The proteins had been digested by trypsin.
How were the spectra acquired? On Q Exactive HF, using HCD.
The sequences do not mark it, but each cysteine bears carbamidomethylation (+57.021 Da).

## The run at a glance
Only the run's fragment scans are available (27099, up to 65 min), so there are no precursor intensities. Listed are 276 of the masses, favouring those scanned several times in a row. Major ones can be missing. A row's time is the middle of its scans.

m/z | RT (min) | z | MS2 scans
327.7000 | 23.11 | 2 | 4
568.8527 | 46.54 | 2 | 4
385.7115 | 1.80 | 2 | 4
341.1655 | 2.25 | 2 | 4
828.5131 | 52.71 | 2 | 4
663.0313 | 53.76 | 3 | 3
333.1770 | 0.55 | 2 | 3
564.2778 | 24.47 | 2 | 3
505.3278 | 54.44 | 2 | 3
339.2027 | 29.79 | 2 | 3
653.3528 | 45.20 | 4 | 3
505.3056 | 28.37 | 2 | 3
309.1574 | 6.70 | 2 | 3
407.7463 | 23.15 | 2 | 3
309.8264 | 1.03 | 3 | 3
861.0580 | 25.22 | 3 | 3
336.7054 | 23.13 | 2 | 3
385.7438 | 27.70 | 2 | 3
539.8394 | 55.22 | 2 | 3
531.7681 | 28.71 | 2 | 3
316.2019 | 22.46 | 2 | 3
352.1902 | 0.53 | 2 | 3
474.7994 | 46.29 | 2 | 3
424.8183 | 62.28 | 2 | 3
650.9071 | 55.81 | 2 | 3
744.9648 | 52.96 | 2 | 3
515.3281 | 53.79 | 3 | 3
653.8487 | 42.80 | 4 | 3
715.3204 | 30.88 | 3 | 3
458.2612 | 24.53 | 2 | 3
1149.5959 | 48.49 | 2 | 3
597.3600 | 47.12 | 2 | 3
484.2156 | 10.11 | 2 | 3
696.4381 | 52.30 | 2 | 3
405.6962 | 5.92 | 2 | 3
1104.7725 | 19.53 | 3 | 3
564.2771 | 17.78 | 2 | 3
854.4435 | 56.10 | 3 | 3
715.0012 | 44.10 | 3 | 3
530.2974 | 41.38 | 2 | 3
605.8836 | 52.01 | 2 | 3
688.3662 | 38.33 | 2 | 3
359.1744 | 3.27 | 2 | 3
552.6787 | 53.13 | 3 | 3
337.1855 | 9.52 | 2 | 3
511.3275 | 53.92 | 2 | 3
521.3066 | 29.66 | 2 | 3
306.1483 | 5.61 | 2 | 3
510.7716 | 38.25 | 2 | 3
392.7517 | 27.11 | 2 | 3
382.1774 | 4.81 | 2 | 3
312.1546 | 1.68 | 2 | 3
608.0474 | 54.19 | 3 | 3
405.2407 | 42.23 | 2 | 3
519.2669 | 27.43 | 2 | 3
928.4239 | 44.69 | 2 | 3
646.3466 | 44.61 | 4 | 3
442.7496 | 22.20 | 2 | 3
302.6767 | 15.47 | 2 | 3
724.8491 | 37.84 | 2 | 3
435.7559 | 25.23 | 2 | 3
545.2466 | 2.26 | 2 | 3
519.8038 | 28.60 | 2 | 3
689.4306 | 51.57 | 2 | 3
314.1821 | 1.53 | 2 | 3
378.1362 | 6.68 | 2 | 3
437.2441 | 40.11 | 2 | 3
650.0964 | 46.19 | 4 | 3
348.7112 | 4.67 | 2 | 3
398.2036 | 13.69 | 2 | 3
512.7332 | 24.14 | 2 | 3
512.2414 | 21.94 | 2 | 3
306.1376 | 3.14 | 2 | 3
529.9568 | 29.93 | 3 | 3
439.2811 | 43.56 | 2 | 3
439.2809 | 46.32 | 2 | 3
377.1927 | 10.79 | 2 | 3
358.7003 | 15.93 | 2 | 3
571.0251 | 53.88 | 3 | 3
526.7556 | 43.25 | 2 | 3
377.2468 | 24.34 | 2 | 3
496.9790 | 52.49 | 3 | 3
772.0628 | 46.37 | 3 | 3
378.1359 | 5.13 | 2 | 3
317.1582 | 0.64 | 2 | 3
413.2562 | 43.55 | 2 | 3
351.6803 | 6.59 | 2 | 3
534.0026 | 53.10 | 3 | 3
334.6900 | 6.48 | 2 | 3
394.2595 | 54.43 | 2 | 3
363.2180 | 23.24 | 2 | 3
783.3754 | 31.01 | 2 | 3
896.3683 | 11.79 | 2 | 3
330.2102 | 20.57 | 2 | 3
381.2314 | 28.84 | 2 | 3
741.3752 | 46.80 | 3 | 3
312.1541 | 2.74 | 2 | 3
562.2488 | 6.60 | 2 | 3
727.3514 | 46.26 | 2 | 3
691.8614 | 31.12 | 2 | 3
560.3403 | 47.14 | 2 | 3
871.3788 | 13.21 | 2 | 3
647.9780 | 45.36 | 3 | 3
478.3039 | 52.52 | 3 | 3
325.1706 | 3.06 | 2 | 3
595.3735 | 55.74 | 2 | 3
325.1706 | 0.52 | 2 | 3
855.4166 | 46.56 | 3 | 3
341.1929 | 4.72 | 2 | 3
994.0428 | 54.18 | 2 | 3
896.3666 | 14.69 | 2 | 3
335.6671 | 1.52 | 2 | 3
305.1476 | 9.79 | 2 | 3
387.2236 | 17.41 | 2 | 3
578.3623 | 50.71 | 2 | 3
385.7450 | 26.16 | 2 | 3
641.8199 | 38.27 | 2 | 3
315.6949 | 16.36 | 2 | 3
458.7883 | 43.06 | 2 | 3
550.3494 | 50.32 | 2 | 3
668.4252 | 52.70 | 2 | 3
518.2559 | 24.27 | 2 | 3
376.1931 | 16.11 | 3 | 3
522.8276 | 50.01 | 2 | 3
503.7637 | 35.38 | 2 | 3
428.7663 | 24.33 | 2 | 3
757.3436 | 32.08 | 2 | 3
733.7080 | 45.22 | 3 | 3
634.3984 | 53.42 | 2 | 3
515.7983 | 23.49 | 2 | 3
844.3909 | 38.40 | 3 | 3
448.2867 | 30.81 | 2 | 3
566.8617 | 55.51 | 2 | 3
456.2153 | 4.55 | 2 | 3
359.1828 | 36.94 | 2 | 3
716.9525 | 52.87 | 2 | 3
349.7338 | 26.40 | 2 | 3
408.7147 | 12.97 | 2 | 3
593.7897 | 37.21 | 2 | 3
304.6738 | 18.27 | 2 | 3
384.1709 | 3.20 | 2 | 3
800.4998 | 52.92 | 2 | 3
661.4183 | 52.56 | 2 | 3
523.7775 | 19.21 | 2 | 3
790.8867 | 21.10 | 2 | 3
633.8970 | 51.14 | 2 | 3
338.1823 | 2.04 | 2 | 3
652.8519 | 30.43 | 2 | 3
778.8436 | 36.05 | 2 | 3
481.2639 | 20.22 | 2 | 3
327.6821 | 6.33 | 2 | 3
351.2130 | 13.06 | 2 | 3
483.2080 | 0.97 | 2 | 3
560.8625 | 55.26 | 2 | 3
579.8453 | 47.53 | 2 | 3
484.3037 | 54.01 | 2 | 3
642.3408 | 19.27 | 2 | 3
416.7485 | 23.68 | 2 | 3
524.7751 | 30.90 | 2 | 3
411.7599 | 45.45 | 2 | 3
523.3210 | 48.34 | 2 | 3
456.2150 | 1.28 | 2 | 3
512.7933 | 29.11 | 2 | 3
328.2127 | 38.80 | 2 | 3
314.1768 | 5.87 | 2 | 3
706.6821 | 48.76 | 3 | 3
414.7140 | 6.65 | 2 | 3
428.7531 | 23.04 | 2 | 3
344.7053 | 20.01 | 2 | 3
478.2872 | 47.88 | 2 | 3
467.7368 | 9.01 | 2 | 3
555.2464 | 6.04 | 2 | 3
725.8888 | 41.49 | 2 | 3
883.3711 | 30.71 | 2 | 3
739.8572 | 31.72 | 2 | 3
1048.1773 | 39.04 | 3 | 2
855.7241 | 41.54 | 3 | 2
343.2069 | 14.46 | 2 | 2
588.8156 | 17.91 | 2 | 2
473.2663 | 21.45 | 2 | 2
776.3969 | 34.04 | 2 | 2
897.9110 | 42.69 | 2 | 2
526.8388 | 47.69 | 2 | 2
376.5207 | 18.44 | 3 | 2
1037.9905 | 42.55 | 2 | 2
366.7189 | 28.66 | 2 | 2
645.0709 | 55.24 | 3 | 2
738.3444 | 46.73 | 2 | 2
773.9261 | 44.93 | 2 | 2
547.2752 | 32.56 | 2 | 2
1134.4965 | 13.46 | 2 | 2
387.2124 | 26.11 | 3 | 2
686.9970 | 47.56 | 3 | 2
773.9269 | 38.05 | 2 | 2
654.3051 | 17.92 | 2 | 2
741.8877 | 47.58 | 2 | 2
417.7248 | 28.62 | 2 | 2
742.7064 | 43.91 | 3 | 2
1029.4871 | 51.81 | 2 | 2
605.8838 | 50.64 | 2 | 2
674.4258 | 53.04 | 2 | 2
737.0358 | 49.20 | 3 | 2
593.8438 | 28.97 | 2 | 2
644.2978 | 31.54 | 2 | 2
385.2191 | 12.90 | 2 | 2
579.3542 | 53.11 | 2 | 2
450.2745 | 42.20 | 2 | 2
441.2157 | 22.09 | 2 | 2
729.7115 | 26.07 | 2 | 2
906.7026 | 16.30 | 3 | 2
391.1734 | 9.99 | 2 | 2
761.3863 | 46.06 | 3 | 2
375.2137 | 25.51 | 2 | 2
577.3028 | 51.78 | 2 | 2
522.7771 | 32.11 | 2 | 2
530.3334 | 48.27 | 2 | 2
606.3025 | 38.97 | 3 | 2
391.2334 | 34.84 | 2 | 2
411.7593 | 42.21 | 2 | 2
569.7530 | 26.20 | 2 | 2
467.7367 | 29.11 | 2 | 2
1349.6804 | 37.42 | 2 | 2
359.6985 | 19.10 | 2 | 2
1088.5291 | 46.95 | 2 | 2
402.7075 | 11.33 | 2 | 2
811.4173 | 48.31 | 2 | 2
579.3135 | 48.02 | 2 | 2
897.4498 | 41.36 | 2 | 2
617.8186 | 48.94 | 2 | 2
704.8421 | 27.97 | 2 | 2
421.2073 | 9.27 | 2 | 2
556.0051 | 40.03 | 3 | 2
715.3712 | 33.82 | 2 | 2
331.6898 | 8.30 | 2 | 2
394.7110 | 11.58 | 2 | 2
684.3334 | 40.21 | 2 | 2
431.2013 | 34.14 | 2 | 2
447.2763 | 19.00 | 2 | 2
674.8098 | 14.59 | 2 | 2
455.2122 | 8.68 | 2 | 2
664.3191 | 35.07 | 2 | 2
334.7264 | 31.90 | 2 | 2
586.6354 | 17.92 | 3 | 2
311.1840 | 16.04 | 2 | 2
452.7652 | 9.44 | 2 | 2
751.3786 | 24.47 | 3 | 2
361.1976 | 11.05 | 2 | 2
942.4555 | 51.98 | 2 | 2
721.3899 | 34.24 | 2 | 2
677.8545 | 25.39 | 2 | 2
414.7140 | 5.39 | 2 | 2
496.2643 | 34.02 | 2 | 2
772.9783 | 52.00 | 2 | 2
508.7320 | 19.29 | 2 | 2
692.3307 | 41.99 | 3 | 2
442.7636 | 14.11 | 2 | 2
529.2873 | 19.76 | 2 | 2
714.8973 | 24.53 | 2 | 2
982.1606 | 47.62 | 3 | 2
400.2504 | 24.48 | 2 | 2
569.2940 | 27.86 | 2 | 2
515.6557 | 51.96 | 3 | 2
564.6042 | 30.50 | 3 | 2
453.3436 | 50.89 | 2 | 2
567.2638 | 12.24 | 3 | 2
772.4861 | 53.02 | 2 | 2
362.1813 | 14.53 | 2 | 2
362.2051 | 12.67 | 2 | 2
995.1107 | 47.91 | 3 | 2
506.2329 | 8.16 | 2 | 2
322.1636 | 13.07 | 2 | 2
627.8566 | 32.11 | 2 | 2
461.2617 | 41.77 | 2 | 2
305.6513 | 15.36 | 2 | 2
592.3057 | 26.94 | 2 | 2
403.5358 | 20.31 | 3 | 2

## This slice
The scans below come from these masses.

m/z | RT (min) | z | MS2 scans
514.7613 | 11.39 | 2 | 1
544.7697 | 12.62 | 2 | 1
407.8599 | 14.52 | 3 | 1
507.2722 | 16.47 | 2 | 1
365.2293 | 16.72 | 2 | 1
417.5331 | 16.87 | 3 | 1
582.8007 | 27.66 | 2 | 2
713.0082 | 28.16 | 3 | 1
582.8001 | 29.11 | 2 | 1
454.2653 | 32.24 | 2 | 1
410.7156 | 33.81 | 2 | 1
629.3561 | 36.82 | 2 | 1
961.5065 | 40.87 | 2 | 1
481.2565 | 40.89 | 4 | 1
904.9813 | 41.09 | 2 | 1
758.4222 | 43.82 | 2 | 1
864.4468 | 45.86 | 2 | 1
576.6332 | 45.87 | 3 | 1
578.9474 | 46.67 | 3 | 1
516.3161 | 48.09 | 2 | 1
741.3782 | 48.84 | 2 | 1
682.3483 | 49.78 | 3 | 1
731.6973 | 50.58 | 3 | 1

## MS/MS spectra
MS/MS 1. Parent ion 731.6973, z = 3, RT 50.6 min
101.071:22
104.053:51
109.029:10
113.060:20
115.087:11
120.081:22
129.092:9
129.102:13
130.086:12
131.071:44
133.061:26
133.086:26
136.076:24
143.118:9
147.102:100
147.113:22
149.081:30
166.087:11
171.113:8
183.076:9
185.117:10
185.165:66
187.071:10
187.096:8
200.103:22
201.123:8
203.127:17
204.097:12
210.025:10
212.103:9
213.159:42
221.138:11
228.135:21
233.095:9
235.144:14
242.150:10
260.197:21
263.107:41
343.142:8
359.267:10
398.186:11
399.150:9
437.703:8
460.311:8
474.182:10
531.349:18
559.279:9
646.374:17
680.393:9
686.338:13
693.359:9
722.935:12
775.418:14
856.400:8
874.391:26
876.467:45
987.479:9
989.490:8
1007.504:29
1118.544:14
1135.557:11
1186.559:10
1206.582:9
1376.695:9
Peak labels: {"147.113": "y1 +K", "260.197": "y2 +I", "359.267": "y3 +V", "460.311": "y4 +T", "531.349": "y5 +A", "646.374": "y6 +D", "775.418": "y7 +E", "876.467": "y8 +T", "1007.504": "y9 +M", "1135.557": "y10 +Q", "1206.582": "y11 +A", "1376.695": "y13 +GL", "213.159": "b2 +LV", "686.338": "b7", "874.391": "b9 +MG", "987.479": "b10 +L", "1186.559": "b12 +AQ", "129.102": "y1-H2O", "130.086": "y1-NH3", "989.490": "y9-H2O", "1118.544": "y10-NH3", "559.279": "y10-H2O++", "856.400": "b9-H2O", "185.165": "a2", "143.118": "int. GL-CO", "171.113": "int. GL", "187.071": "int. DA", "200.103": "int. AQ", "201.123": "int. TV", "212.103": "int. GGP", "233.095": "int. MT", "242.150": "int. GLA", "343.142": "int. MGGP", "101.071": "imm(Q)", "104.053": "imm(M)"}
First choice: LVMGGPMMGLAQMTEDATVIK (99%)

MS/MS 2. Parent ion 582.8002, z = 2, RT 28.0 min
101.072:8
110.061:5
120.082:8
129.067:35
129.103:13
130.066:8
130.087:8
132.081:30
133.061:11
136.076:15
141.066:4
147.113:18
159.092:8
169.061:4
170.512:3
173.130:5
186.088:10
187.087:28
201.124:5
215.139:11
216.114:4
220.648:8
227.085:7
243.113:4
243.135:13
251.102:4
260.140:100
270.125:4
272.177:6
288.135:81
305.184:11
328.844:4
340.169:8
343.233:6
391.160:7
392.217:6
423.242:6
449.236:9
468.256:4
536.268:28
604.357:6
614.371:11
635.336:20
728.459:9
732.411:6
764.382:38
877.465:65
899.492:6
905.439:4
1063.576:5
Peak labels: {"147.113": "y1 +K", "305.184": "y3 +SA", "392.217": "y4 +S", "449.236": "y5 +G", "536.268": "y6 +S", "635.336": "y7 +V", "764.382": "y8 +E", "877.465": "y9 +I", "288.135": "b2 +TW", "129.103": "y1-H2O", "130.087": "y1-NH3", "201.124": "y2-NH3", "216.114": "y5-H2O++", "270.125": "b2-H2O", "260.140": "a2", "215.139": "int. IE-CO", "243.135": "int. IE", "159.092": "imm(W)"}
First choice: TWIEVSGSSAK (99%)

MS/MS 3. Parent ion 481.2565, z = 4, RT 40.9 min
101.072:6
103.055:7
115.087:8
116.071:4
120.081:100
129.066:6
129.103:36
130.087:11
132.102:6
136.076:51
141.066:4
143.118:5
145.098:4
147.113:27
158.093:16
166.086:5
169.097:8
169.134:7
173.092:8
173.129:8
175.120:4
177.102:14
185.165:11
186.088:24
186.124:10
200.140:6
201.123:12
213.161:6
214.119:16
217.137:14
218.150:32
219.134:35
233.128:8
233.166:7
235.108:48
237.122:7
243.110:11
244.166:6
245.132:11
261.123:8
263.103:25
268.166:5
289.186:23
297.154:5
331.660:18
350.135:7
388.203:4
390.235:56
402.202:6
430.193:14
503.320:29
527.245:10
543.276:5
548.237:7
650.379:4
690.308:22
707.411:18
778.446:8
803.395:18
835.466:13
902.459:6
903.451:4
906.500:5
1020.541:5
Peak labels: {"147.113": "y1 +K", "218.150": "y2 +A", "289.186": "y3 +A", "145.098": "y3++", "390.235": "y4 +T", "503.320": "y5 +I", "650.379": "y6 +F", "707.411": "y7 +G", "778.446": "y8 +A", "835.466": "y9 +G", "906.500": "y10 +A", "1020.541": "y11 +N", "186.124": "b2 +GK", "430.193": "b4 +ED", "527.245": "b5 +P", "690.308": "b6 +Y", "803.395": "b7 +L", "402.202": "b7++", "902.459": "b8 +V", "129.103": "y1-H2O", "130.087": "y1-NH3", "200.140": "y2-H2O", "201.123": "y2-NH3", "169.097": "b2-NH3", "297.154": "b3-H2O", "101.072": "int. AG-CO", "129.066": "int. AG", "158.093": "int. NA-CO", "173.092": "int. TA", "185.165": "int. LV-CO", "186.088": "int. NA", "213.161": "int. LV", "214.119": "int. VN", "233.128": "int. PY-CO", "243.110": "int. NAG", "261.123": "int. PY", "120.081": "imm(F)", "136.076": "imm(Y)"}
First choice: GKEDPYLVNAGAGFITAAK (99%)

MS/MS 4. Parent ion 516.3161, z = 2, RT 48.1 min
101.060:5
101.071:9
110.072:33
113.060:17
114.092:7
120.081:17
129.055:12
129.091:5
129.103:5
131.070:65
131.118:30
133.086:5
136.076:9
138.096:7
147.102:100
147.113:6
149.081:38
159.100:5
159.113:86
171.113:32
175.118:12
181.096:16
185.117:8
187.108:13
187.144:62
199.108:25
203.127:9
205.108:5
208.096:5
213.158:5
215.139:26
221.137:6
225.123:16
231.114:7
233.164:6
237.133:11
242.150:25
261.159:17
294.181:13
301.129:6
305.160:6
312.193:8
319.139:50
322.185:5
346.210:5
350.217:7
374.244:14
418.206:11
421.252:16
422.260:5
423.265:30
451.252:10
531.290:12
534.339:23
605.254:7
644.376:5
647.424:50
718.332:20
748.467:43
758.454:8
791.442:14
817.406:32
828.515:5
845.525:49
Peak labels: {"175.118": "y1 +R", "322.185": "y2 +F", "421.252": "y3 +V", "534.339": "y4 +L", "647.424": "y5 +L", "748.467": "y6 +T", "845.525": "y7 +P", "423.265": "y7++", "187.108": "b2 +SV", "305.160": "y2-NH3", "159.113": "a2", "294.181": "int. PTL-H2O", "312.193": "int. PTL", "120.081": "imm(F)"}
First choice: SVPTLLVFR (99%)

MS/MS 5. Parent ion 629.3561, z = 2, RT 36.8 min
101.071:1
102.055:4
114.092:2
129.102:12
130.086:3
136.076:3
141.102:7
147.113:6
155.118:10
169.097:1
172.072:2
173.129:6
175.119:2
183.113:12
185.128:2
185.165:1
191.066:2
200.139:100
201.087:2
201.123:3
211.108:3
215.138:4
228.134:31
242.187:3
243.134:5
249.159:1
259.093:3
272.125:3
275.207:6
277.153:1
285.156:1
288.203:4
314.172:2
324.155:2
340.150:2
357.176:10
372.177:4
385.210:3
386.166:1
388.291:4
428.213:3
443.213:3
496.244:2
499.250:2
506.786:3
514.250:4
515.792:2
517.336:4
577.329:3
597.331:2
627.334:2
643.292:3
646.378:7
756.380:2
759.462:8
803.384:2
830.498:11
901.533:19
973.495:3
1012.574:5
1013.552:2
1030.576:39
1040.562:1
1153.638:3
Peak labels: {"147.113": "y1 +K", "275.207": "y2 +K", "388.291": "y3 +L", "517.336": "y4 +E", "646.378": "y5 +E", "759.462": "y6 +I", "830.498": "y7 +A", "901.533": "y8 +A", "1030.576": "y9 +E", "515.792": "y9++", "228.134": "b2 +NI", "357.176": "b3 +E", "428.213": "b4 +A", "499.250": "b5 +A", "129.102": "y1-H2O", "130.086": "y1-NH3", "1012.574": "y9-H2O", "1013.552": "y9-NH3", "506.786": "y9-H2O++", "211.108": "b2-NH3", "340.150": "b3-NH3", "200.139": "a2", "185.128": "int. AI", "201.087": "int. EA", "215.138": "int. IE-CO", "242.187": "int. LK", "243.134": "int. IE", "259.093": "int. EE", "272.125": "int. EAA", "314.172": "int. IEA", "372.177": "int. IEE", "385.210": "int. IEAA", "443.213": "int. AIEE", "102.055": "imm(E)"}
First choice: NIEAAIEELKK (99%)

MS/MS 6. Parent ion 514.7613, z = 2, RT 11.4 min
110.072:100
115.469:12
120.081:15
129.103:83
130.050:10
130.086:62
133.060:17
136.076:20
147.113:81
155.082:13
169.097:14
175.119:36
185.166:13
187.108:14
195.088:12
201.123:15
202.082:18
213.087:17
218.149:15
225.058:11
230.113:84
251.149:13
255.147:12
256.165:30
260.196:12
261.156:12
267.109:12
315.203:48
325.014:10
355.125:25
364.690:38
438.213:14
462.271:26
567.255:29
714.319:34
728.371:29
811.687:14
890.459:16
Peak labels: {"147.113": "y1 +K", "218.149": "y2 +A", "315.203": "y3 +P", "462.271": "y4 +F", "728.371": "y6 +HE", "364.690": "y6++", "202.082": "b3 +GGS", "438.213": "b5 +VH", "567.255": "b6 +E", "714.319": "b7 +F", "129.103": "y1-H2O", "130.086": "y1-NH3", "201.123": "y2-NH3", "169.097": "int. PA", "187.108": "int. SV", "267.109": "int. HE", "110.072": "imm(H)", "120.081": "imm(F)"}
First choice: GGSVHEFPAK (99%)

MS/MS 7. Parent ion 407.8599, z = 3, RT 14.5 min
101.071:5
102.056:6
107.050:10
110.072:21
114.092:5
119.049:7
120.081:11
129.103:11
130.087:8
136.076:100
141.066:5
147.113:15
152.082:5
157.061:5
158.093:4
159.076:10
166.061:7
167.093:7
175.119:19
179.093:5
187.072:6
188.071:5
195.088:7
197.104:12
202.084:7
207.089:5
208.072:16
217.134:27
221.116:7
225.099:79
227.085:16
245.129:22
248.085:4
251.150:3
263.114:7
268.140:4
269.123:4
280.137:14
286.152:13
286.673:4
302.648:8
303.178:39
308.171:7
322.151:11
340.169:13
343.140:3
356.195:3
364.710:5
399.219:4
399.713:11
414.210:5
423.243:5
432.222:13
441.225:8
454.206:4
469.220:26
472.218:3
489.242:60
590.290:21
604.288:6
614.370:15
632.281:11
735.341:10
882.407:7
Peak labels: {"175.119": "y1 +R", "303.178": "y2 +Q", "432.222": "y3 +E", "489.242": "y4 +G", "590.290": "y5 +T", "225.099": "b2 +SH", "322.151": "b3 +P", "469.220": "b4 +F", "632.281": "b5 +Y", "158.093": "y1-NH3", "286.152": "y2-NH3", "414.210": "y3-H2O", "472.218": "y4-NH3", "735.341": "y6-H2O", "882.407": "y7-H2O", "207.089": "b2-H2O", "197.104": "a2", "441.225": "a4", "604.288": "a5", "141.066": "int. TG-H2O", "159.076": "int. TG", "187.072": "int. GE", "217.134": "int. PF-CO", "245.129": "int. PF", "101.071": "imm(Q)", "102.056": "imm(E)", "110.072": "imm(H)", "120.081": "imm(F)", "136.076": "imm(Y)"}
First choice: SHPFYTGEQR (99%)

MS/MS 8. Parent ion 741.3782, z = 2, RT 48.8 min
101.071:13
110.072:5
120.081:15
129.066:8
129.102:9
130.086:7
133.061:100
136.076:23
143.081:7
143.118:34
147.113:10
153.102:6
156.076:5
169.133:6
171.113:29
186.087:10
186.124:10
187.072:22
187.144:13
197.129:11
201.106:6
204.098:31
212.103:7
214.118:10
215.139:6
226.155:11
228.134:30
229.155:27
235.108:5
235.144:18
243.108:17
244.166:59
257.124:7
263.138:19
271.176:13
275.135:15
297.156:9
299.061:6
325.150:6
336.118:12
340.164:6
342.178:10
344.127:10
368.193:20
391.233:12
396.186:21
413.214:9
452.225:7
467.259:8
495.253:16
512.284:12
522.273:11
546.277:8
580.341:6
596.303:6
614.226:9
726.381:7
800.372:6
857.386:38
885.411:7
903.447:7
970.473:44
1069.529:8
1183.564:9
Peak labels: {"147.113": "y1 +K", "244.166": "y2 +P", "391.233": "y3 +F", "522.273": "y4 +M", "800.372": "y6 +YD", "857.386": "y7 +G", "970.473": "y8 +I", "1069.529": "y9 +V", "1183.564": "y10 +N", "171.113": "b2 +GL", "228.134": "b3 +G", "413.214": "b5 +AN", "512.284": "b6 +V", "129.102": "y1-H2O", "130.086": "y1-NH3", "226.155": "y2-H2O", "153.102": "b2-H2O", "396.186": "b5-NH3", "495.253": "b6-NH3", "143.118": "a2", "101.071": "int. GA-CO", "129.066": "int. GA", "186.087": "int. AN", "186.124": "int. NV-CO", "214.118": "int. NV", "243.108": "int. GAN", "336.118": "int. GYD", "342.178": "int. GANV", "120.081": "imm(F)", "136.076": "imm(Y)"}
First choice: GLGANVIGYDMFPK (99%)

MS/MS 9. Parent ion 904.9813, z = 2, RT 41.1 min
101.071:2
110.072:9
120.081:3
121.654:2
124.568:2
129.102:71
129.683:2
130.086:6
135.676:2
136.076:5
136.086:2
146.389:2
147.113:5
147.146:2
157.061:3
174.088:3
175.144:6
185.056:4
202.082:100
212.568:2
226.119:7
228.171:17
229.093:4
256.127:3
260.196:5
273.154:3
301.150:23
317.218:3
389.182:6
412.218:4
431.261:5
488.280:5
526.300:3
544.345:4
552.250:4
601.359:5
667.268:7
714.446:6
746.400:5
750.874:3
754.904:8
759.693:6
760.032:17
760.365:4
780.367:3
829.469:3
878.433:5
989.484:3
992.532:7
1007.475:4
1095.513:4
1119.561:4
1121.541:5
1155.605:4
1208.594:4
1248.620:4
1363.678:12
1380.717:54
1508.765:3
Peak labels: {"147.113": "y1 +K", "260.196": "y2 +I", "488.280": "y4 +NN", "601.359": "y5 +L", "714.446": "y6 +L", "829.469": "y7 +D", "992.532": "y8 +Y", "1155.605": "y9 +Y", "1380.717": "y11 +PQ", "754.904": "y12++ +K", "202.082": "b2 +SN", "301.150": "b3 +V", "526.300": "b5 +KP", "1095.513": "b9", "1208.594": "b10 +L", "129.102": "y1-H2O", "130.086": "y1-NH3", "1363.678": "y11-NH3", "746.400": "y12-NH3++", "185.056": "b2-NH3", "412.218": "b4-NH3", "174.088": "a2", "273.154": "a3", "226.119": "int. PQ", "228.171": "int. VK", "229.093": "int. NN", "389.182": "int. PQY", "667.268": "int. PQYYD", "101.071": "imm(Q)", "136.076": "imm(Y)"}
First choice: SNVKPQYYDLLNNIK (99%)

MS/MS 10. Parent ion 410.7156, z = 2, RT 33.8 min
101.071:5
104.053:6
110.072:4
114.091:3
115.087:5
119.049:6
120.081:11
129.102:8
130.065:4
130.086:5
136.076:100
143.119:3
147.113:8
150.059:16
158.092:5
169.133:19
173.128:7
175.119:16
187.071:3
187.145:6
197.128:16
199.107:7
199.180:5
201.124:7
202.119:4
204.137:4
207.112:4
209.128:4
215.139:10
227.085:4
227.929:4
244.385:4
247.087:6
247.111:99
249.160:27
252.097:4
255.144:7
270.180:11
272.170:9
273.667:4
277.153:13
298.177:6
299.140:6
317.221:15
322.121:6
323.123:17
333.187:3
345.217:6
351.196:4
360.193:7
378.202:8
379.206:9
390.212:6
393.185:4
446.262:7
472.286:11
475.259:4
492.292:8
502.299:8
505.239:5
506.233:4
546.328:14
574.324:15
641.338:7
Peak labels: {"147.113": "y1 +K", "204.137": "y2 +G", "317.221": "y3 +L", "446.262": "y4 +E", "574.324": "y5 +Q", "247.111": "b2 +VM(ox)", "129.102": "y1-H2O", "130.086": "y1-NH3", "101.071": "imm(Q)", "104.053": "imm(M)"}
First choice: VM(ox)QELGK (98%)

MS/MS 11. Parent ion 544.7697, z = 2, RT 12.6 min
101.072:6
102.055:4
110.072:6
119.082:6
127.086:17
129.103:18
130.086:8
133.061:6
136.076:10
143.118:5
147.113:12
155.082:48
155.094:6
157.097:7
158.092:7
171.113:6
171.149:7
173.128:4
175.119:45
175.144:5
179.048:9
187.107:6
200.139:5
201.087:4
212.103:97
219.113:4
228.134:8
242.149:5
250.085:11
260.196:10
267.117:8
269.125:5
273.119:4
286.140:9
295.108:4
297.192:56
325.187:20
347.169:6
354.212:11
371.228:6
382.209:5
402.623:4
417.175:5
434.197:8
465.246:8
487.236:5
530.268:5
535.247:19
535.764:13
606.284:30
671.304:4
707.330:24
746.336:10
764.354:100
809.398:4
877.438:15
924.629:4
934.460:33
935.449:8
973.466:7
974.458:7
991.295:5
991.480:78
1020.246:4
Peak labels: {"175.119": "y1 +R", "347.169": "y3 +GD", "434.197": "y4 +S", "535.247": "y5 +T", "606.284": "y6 +A", "707.330": "y7 +T", "764.354": "y8 +G", "877.438": "y9 +L", "934.460": "y10 +G", "991.480": "y11 +G", "155.082": "b2 +PG", "212.103": "b3 +G", "325.187": "b4 +L", "382.209": "b5 +G", "158.092": "y1-NH3", "273.119": "y2-NH3", "417.175": "y4-NH3", "746.336": "y8-H2O", "973.466": "y11-H2O", "974.458": "y11-NH3", "487.236": "y11-H2O++", "465.246": "b6-H2O", "127.086": "a2", "297.192": "a4", "354.212": "a5", "535.764": "parent-H2O++", "143.118": "int. GL-CO", "171.113": "int. GL", "228.134": "int. GGL"}
First choice: PGGLGTATSGDR (99%)

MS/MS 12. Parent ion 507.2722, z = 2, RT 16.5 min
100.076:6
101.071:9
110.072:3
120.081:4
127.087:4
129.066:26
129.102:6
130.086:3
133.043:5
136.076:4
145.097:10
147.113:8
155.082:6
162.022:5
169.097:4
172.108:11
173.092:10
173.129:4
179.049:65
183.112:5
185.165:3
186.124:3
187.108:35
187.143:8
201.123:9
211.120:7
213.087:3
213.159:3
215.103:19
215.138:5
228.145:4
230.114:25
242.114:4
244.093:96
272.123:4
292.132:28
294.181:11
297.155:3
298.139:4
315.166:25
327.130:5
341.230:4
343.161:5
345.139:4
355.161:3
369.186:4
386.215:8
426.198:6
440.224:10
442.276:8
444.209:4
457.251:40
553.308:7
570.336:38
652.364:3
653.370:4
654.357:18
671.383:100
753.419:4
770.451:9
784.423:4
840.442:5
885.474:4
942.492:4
Peak labels: {"230.114": "y2 +PN", "386.215": "y3 +R", "457.251": "y4 +A", "570.336": "y5 +I", "671.383": "y6 +T", "770.451": "y7 +V", "885.474": "y8 +D", "942.492": "y9 +G", "129.066": "b2 +AG", "244.093": "b3 +D", "343.161": "b4 +V", "444.209": "b5 +T", "784.423": "b8 +IAR", "213.087": "y2-NH3", "369.186": "y3-NH3", "440.224": "y4-NH3", "553.308": "y5-NH3", "653.370": "y6-H2O", "654.357": "y6-NH3", "753.419": "y7-NH3", "426.198": "b5-H2O", "101.071": "a2", "315.166": "a4", "173.129": "int. VT-CO", "183.112": "int. VT-H2O", "187.108": "int. DV-CO", "187.143": "int. TI-CO", "201.123": "int. VT", "215.103": "int. DV", "215.138": "int. TI", "228.145": "int. AR", "272.123": "int. GDV", "341.230": "int. IAR", "442.276": "int. TIAR"}
First choice: AGDVTIARPN (99%)

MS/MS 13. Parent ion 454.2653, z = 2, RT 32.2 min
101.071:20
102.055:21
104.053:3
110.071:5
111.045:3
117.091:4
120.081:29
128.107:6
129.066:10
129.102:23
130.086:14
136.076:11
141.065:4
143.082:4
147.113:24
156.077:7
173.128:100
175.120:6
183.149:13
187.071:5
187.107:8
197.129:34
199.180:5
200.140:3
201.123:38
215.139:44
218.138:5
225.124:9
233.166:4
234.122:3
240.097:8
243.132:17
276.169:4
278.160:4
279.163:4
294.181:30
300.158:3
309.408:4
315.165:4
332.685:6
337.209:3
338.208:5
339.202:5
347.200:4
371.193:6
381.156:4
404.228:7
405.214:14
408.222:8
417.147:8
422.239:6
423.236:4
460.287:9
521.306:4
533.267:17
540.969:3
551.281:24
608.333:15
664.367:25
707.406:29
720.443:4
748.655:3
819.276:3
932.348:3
Peak labels: {"147.113": "y1 +K", "294.181": "y2 +F", "408.222": "y3 +N", "521.306": "y4 +I", "608.333": "y5 +S", "707.406": "y6 +V", "201.123": "b2 +TV", "129.102": "y1-H2O", "130.086": "y1-NH3", "276.169": "y2-H2O", "173.128": "a2", "315.165": "int. SIN", "120.081": "imm(F)"}
First choice: TVVSINFK (99%)

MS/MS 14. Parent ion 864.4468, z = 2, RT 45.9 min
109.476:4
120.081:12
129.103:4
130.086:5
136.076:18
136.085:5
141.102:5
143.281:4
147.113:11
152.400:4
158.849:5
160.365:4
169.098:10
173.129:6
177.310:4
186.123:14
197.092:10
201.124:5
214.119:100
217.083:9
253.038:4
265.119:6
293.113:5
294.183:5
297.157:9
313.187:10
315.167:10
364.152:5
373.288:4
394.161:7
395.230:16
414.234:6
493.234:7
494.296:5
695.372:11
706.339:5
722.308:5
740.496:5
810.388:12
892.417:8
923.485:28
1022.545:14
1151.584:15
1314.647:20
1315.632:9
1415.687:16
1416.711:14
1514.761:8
Peak labels: {"147.113": "y1 +K", "294.183": "y2 +F", "395.230": "y3 +T", "494.296": "y4 +V", "695.372": "y6 +SN", "810.388": "y7 +D", "923.485": "y8 +L", "1022.545": "y9 +V", "1151.584": "y10 +E", "1314.647": "y11 +Y", "1415.687": "y12 +T", "1514.761": "y13 +V", "214.119": "b2 +VN", "313.187": "b3 +V", "414.234": "b4 +T", "706.339": "b6 +YE", "129.103": "y1-H2O", "130.086": "y1-NH3", "197.092": "b2-NH3", "1315.632": "b12-H2O", "1416.711": "b13-H2O", "186.123": "a2", "173.129": "int. VT-CO", "201.124": "int. VT", "265.119": "int. TY", "293.113": "int. YE", "297.157": "int. NVT-H2O", "315.167": "int. NVT", "394.161": "int. TYE", "120.081": "imm(F)", "136.076": "imm(Y)"}
First choice: VNVTYEVLDSNVTFK (99%)

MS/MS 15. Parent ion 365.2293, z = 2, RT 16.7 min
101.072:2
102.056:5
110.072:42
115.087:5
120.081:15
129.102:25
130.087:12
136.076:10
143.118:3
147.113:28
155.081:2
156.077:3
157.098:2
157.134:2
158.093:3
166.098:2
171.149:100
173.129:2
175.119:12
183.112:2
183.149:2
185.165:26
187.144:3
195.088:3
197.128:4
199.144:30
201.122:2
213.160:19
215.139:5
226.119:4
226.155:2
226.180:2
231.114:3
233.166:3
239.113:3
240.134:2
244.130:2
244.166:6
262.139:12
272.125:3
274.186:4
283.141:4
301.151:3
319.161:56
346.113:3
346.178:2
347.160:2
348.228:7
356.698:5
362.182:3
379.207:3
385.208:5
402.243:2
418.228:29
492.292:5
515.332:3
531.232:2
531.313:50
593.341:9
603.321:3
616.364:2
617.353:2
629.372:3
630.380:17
Peak labels: {"147.113": "y1 +K", "262.139": "y2 +D", "319.161": "y3 +G", "418.228": "y4 +V", "531.313": "y5 +L", "630.380": "y6 +V", "199.144": "b2 +VV", "129.102": "y1-H2O", "130.087": "y1-NH3", "244.130": "y2-H2O", "301.151": "y3-H2O", "171.149": "a2", "157.098": "int. VG", "185.165": "int. VL-CO", "213.160": "int. VL", "272.125": "int. VGD", "385.208": "int. LVGD"}
First choice: VVLVGDK (98%)

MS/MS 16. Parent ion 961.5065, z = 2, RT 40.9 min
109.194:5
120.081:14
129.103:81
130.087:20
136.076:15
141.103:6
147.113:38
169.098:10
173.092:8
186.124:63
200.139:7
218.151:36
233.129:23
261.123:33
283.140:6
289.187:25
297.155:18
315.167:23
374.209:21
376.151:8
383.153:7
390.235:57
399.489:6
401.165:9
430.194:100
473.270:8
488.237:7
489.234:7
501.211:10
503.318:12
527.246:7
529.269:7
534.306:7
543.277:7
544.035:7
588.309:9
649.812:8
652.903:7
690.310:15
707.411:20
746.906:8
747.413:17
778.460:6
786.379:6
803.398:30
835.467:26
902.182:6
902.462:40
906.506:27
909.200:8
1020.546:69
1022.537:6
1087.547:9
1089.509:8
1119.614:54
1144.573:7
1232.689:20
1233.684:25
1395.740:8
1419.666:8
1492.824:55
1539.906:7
Same neutral mass as scan 3, at another charge and at about the same time. Recurring here: that scan's y2, y3, y4, y5, y7, y9, y10 and y11.
Peak labels: {"147.113": "y1 +K", "218.151": "y2 +A", "289.187": "y3 +A", "390.235": "y4 +T", "503.318": "y5 +I", "707.411": "y7 +GF", "835.467": "y9 +GA", "906.506": "y10 +A", "1020.546": "y11 +N", "1119.614": "y12 +V", "1232.689": "y13 +L", "1492.824": "y15 +PY", "746.906": "y15++", "186.124": "b2 +GK", "315.167": "b3 +E", "430.194": "b4 +D", "527.246": "b5 +P", "690.310": "b6 +Y", "803.398": "b7 +L", "902.462": "b8 +V", "1087.547": "b10 +NA", "1144.573": "b11 +G", "129.103": "y1-H2O", "130.087": "y1-NH3", "200.139": "y2-H2O", "169.098": "b2-NH3", "297.155": "b3-H2O", "786.379": "b7-NH3", "173.092": "int. TA", "233.129": "int. PY-CO", "261.123": "int. PY", "374.209": "int. PYL", "376.151": "int. DPY", "489.234": "int. DPYL", "120.081": "imm(F)", "136.076": "imm(Y)", "1233.684": "y13 isotope"}
First choice: GKEDPYLVNAGAGFITAAK (99%)

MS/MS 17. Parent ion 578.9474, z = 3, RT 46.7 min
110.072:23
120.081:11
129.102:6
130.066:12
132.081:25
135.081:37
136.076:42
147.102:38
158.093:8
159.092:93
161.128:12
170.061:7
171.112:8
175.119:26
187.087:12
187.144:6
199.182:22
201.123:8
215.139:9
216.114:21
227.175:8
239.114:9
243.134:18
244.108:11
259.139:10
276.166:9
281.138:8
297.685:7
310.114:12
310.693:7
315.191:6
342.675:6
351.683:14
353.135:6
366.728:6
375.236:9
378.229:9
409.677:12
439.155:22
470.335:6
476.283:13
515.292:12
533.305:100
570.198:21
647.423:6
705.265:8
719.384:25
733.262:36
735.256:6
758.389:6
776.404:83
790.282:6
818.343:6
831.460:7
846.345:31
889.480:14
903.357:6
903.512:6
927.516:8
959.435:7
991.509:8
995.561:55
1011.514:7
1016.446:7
Peak labels: {"175.119": "y1 +R", "276.166": "y2 +T", "375.236": "y3 +V", "476.283": "y4 +T", "533.305": "y5 +G", "719.384": "y6 +W", "776.404": "y7 +G", "310.114": "b3 +GDH", "439.155": "b4 +E", "570.198": "b5 +M", "733.262": "b6 +Y", "846.345": "b7 +L", "959.435": "b8 +L", "1016.446": "b9 +G", "158.093": "y1-NH3", "259.139": "y2-NH3", "515.292": "y5-H2O", "351.683": "y6-NH3++", "758.389": "y7-H2O", "705.265": "a6", "171.112": "int. LG", "199.182": "int. LL-CO", "201.123": "int. TV", "216.114": "int. GW-CO", "227.175": "int. LL", "244.108": "int. GW", "110.072": "imm(H)", "136.076": "imm(Y)", "159.092": "imm(W)"}
First choice: GDHEMYLLGWGTVTR (99%)

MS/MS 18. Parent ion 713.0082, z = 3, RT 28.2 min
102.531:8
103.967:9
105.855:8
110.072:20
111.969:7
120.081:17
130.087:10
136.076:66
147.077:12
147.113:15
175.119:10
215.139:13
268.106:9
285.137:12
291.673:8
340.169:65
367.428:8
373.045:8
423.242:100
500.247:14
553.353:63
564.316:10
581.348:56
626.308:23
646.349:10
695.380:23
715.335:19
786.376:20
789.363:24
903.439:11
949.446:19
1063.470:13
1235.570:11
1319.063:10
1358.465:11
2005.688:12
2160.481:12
Peak labels: {"147.113": "y1 +K", "500.247": "y4 +HTD", "715.335": "y6 +NT", "786.376": "y7 +A", "949.446": "y8 +Y", "1063.470": "y9 +N", "1235.570": "y11 +AT", "285.137": "b2 +FH", "626.308": "b5 +NNL", "789.363": "b6 +Y", "130.087": "y1-NH3", "110.072": "imm(H)", "120.081": "imm(F)", "136.076": "imm(Y)"}
First choice: FHNNLYLATNYANTHTDK (99%)

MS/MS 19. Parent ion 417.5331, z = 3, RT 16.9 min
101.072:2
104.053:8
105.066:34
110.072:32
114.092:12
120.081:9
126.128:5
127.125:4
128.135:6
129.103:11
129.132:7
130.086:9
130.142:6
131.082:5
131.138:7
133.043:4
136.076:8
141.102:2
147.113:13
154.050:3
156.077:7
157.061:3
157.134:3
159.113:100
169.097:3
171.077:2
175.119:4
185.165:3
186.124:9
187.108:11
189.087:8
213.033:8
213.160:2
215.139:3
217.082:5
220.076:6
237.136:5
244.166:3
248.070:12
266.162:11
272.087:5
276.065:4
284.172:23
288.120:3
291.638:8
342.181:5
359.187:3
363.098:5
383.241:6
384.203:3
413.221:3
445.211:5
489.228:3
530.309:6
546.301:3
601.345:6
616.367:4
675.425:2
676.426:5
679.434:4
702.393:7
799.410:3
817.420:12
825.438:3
Peak labels: {"147.113": "y1 +K", "284.172": "y2 +H", "383.241": "y3 +V", "530.309": "y4 +F", "601.345": "y5 +A", "702.393": "y6 +T", "817.420": "y7 +D", "489.228": "y8++ +C", "187.108": "b2 +SV", "129.103": "y1-H2O", "130.086": "y1-NH3", "266.162": "y2-H2O", "799.410": "y7-H2O", "169.097": "b2-H2O", "159.113": "a2", "189.087": "int. DT-CO", "217.082": "int. DT", "220.076": "int. SC-CO", "237.136": "int. VH", "248.070": "int. SC", "276.065": "int. CD", "288.120": "int. DTA", "363.098": "int. SCD", "384.203": "int. FVH", "110.072": "imm(H)", "120.081": "imm(F)", "133.043": "imm(C(cam))"}
First choice: SVSCDTAFVHK (99%)

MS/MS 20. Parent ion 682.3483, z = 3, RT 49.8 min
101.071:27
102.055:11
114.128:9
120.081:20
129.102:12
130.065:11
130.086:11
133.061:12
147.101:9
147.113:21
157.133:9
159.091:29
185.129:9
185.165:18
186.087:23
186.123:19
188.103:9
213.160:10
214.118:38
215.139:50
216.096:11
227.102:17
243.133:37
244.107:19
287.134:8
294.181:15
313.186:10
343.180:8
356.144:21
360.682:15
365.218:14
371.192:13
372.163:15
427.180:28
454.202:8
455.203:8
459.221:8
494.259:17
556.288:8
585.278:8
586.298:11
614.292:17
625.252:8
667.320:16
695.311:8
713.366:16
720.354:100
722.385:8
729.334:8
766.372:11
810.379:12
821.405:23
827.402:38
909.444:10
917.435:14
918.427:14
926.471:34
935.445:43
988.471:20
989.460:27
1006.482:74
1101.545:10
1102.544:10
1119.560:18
Peak labels: {"147.113": "y1 +K", "294.181": "y2 +F", "365.218": "y3 +A", "494.259": "y4 +E", "720.354": "y6 +PE", "360.682": "y6++", "821.405": "y7 +T", "935.445": "y8 +N", "1006.482": "y9 +A", "1119.560": "y10 +I", "243.133": "b2 +LE", "371.192": "b3 +Q", "614.292": "b5 +GW", "713.366": "b6 +V", "827.402": "b7 +N", "926.471": "b8 +V", "129.102": "y1-H2O", "130.086": "y1-NH3", "917.435": "y8-H2O", "918.427": "y8-NH3", "459.221": "y8-H2O++", "988.471": "y9-H2O", "989.460": "y9-NH3", "1102.544": "y10-NH3", "810.379": "b7-NH3", "909.444": "b8-NH3", "215.139": "a2", "586.298": "a5", "157.133": "int. IA-CO", "185.129": "int. IA", "185.165": "int. VI-CO", "186.087": "int. QG", "186.123": "int. VN-CO", "188.103": "int. NT-CO", "213.160": "int. VI", "214.118": "int. VN", "216.096": "int. NT", "227.102": "int. PE", "244.107": "int. GW", "287.134": "int. ANT", "313.186": "int. VNV", "356.144": "int. PEE", "372.163": "int. QGW", "427.180": "int. PEEA", "101.071": "imm(Q)", "102.055": "imm(E)", "120.081": "imm(F)", "159.091": "imm(W)"}
First choice: LEQGWVNVIANTPEEAFK (99%)

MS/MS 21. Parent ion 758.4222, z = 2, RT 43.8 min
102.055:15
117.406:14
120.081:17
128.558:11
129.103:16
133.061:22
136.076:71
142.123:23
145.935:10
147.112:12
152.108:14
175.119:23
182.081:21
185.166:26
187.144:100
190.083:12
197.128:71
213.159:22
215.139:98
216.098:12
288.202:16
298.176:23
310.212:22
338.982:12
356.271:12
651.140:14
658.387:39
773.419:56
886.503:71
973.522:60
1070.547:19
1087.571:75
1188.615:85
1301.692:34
Peak labels: {"175.119": "y1 +R", "288.202": "y2 +I", "658.387": "y5 +EQL", "773.419": "y6 +D", "886.503": "y7 +L", "973.522": "y8 +S", "1087.571": "y9 +N", "1188.615": "y10 +T", "1301.692": "y11 +L", "215.139": "b2 +IT", "1070.547": "y9-NH3", "197.128": "b2-H2O", "310.212": "b3-H2O", "187.144": "a2", "216.098": "int. TN", "102.055": "imm(E)"}
First choice: ITLTNSLDEQLIR (99%)

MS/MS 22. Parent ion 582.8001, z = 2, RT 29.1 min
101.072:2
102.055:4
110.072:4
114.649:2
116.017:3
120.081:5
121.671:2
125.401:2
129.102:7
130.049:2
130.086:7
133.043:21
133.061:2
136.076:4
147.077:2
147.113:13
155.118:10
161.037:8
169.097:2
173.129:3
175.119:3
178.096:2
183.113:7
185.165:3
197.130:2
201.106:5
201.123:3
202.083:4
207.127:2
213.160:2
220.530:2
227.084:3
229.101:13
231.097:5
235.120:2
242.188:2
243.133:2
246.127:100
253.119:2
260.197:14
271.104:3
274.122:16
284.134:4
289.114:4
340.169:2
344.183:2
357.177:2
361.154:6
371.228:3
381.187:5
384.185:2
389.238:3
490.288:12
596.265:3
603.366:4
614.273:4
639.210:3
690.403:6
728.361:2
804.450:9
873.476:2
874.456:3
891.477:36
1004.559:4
Peak labels: {"147.113": "y1 +K", "260.197": "y2 +L", "389.238": "y3 +E", "490.288": "y4 +T", "603.366": "y5 +I", "690.403": "y6 +S", "804.450": "y7 +N", "891.477": "y8 +S", "1004.559": "y9 +L", "274.122": "b2 +CL", "361.154": "b3 +S", "129.102": "y1-H2O", "130.086": "y1-NH3", "242.188": "y2-H2O", "371.228": "y3-H2O", "874.456": "y8-NH3", "133.043": "a1", "246.127": "a2", "173.129": "int. LS-CO", "183.113": "int. LS-H2O", "201.123": "int. LS", "202.083": "int. SN", "231.097": "int. TE", "243.133": "int. EL", "271.104": "int. SNS-H2O", "289.114": "int. SNS", "344.183": "int. ITE", "102.055": "imm(E)"}
First choice: CLSNSITELK (99%)

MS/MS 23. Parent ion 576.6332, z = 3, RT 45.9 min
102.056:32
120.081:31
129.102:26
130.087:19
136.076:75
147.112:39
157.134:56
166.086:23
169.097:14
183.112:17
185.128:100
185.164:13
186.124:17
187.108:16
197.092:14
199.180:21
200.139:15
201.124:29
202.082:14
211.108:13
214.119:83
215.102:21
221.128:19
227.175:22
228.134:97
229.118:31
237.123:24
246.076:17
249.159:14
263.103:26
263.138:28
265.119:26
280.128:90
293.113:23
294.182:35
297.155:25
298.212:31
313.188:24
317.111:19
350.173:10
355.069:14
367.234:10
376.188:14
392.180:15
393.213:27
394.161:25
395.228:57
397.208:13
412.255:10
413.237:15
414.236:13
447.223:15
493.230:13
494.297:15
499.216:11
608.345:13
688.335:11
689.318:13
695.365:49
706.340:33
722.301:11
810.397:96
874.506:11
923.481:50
Same neutral mass as scan 14, in a different charge state and at about the same time. Shared peaks include scan 14's b6, y1, y2, y3, y4, y6, y7 and y8.
Peak labels: {"147.112": "y1 +K", "294.182": "y2 +F", "395.228": "y3 +T", "494.297": "y4 +V", "608.345": "y5 +N", "695.365": "y6 +S", "810.397": "y7 +D", "923.481": "y8 +L", "214.119": "b2 +VN", "313.188": "b3 +V", "414.236": "b4 +T", "706.340": "b6 +YE", "129.102": "y1-H2O", "130.087": "y1-NH3", "197.092": "b2-NH3", "397.208": "b4-NH3", "688.335": "b6-H2O", "689.318": "b6-NH3", "186.124": "a2", "317.111": "int. DSN", "392.180": "int. YEV", "394.161": "int. TYE", "493.230": "int. VTYE", "102.056": "imm(E)", "120.081": "imm(F)", "136.076": "imm(Y)"}
First choice: VNVTYEVLDSNVTFK (99%)

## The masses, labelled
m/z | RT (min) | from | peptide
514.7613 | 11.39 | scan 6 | GGSVHEFPAK
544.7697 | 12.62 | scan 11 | PGGLGTATSGDR
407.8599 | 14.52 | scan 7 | SHPFYTGEQR
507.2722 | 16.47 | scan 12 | AGDVTIARPN
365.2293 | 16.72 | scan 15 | VVLVGDK
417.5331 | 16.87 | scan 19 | SVSCDTAFVHK
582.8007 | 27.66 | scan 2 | TWIEVSGSSAK
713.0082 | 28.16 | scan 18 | FHNNLYLATNYANTHTDK
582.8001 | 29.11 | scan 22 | CLSNSITELK
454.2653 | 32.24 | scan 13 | TVVSINFK
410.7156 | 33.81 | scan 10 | VM(ox)QELGK
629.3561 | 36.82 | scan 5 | NIEAAIEELKK
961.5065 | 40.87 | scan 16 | GKEDPYLVNAGAGFITAAK
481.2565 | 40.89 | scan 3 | GKEDPYLVNAGAGFITAAK
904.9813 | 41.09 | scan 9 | SNVKPQYYDLLNNIK
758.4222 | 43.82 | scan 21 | ITLTNSLDEQLIR
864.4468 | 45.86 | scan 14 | VNVTYEVLDSNVTFK
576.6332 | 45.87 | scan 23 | VNVTYEVLDSNVTFK
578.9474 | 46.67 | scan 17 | GDHEMYLLGWGTVTR
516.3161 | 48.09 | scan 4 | SVPTLLVFR
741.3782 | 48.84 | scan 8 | GLGANVIGYDMFPK
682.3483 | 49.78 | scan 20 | LEQGWVNVIANTPEEAFK
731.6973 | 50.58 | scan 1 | LVMGGPMMGLAQMTEDATVIK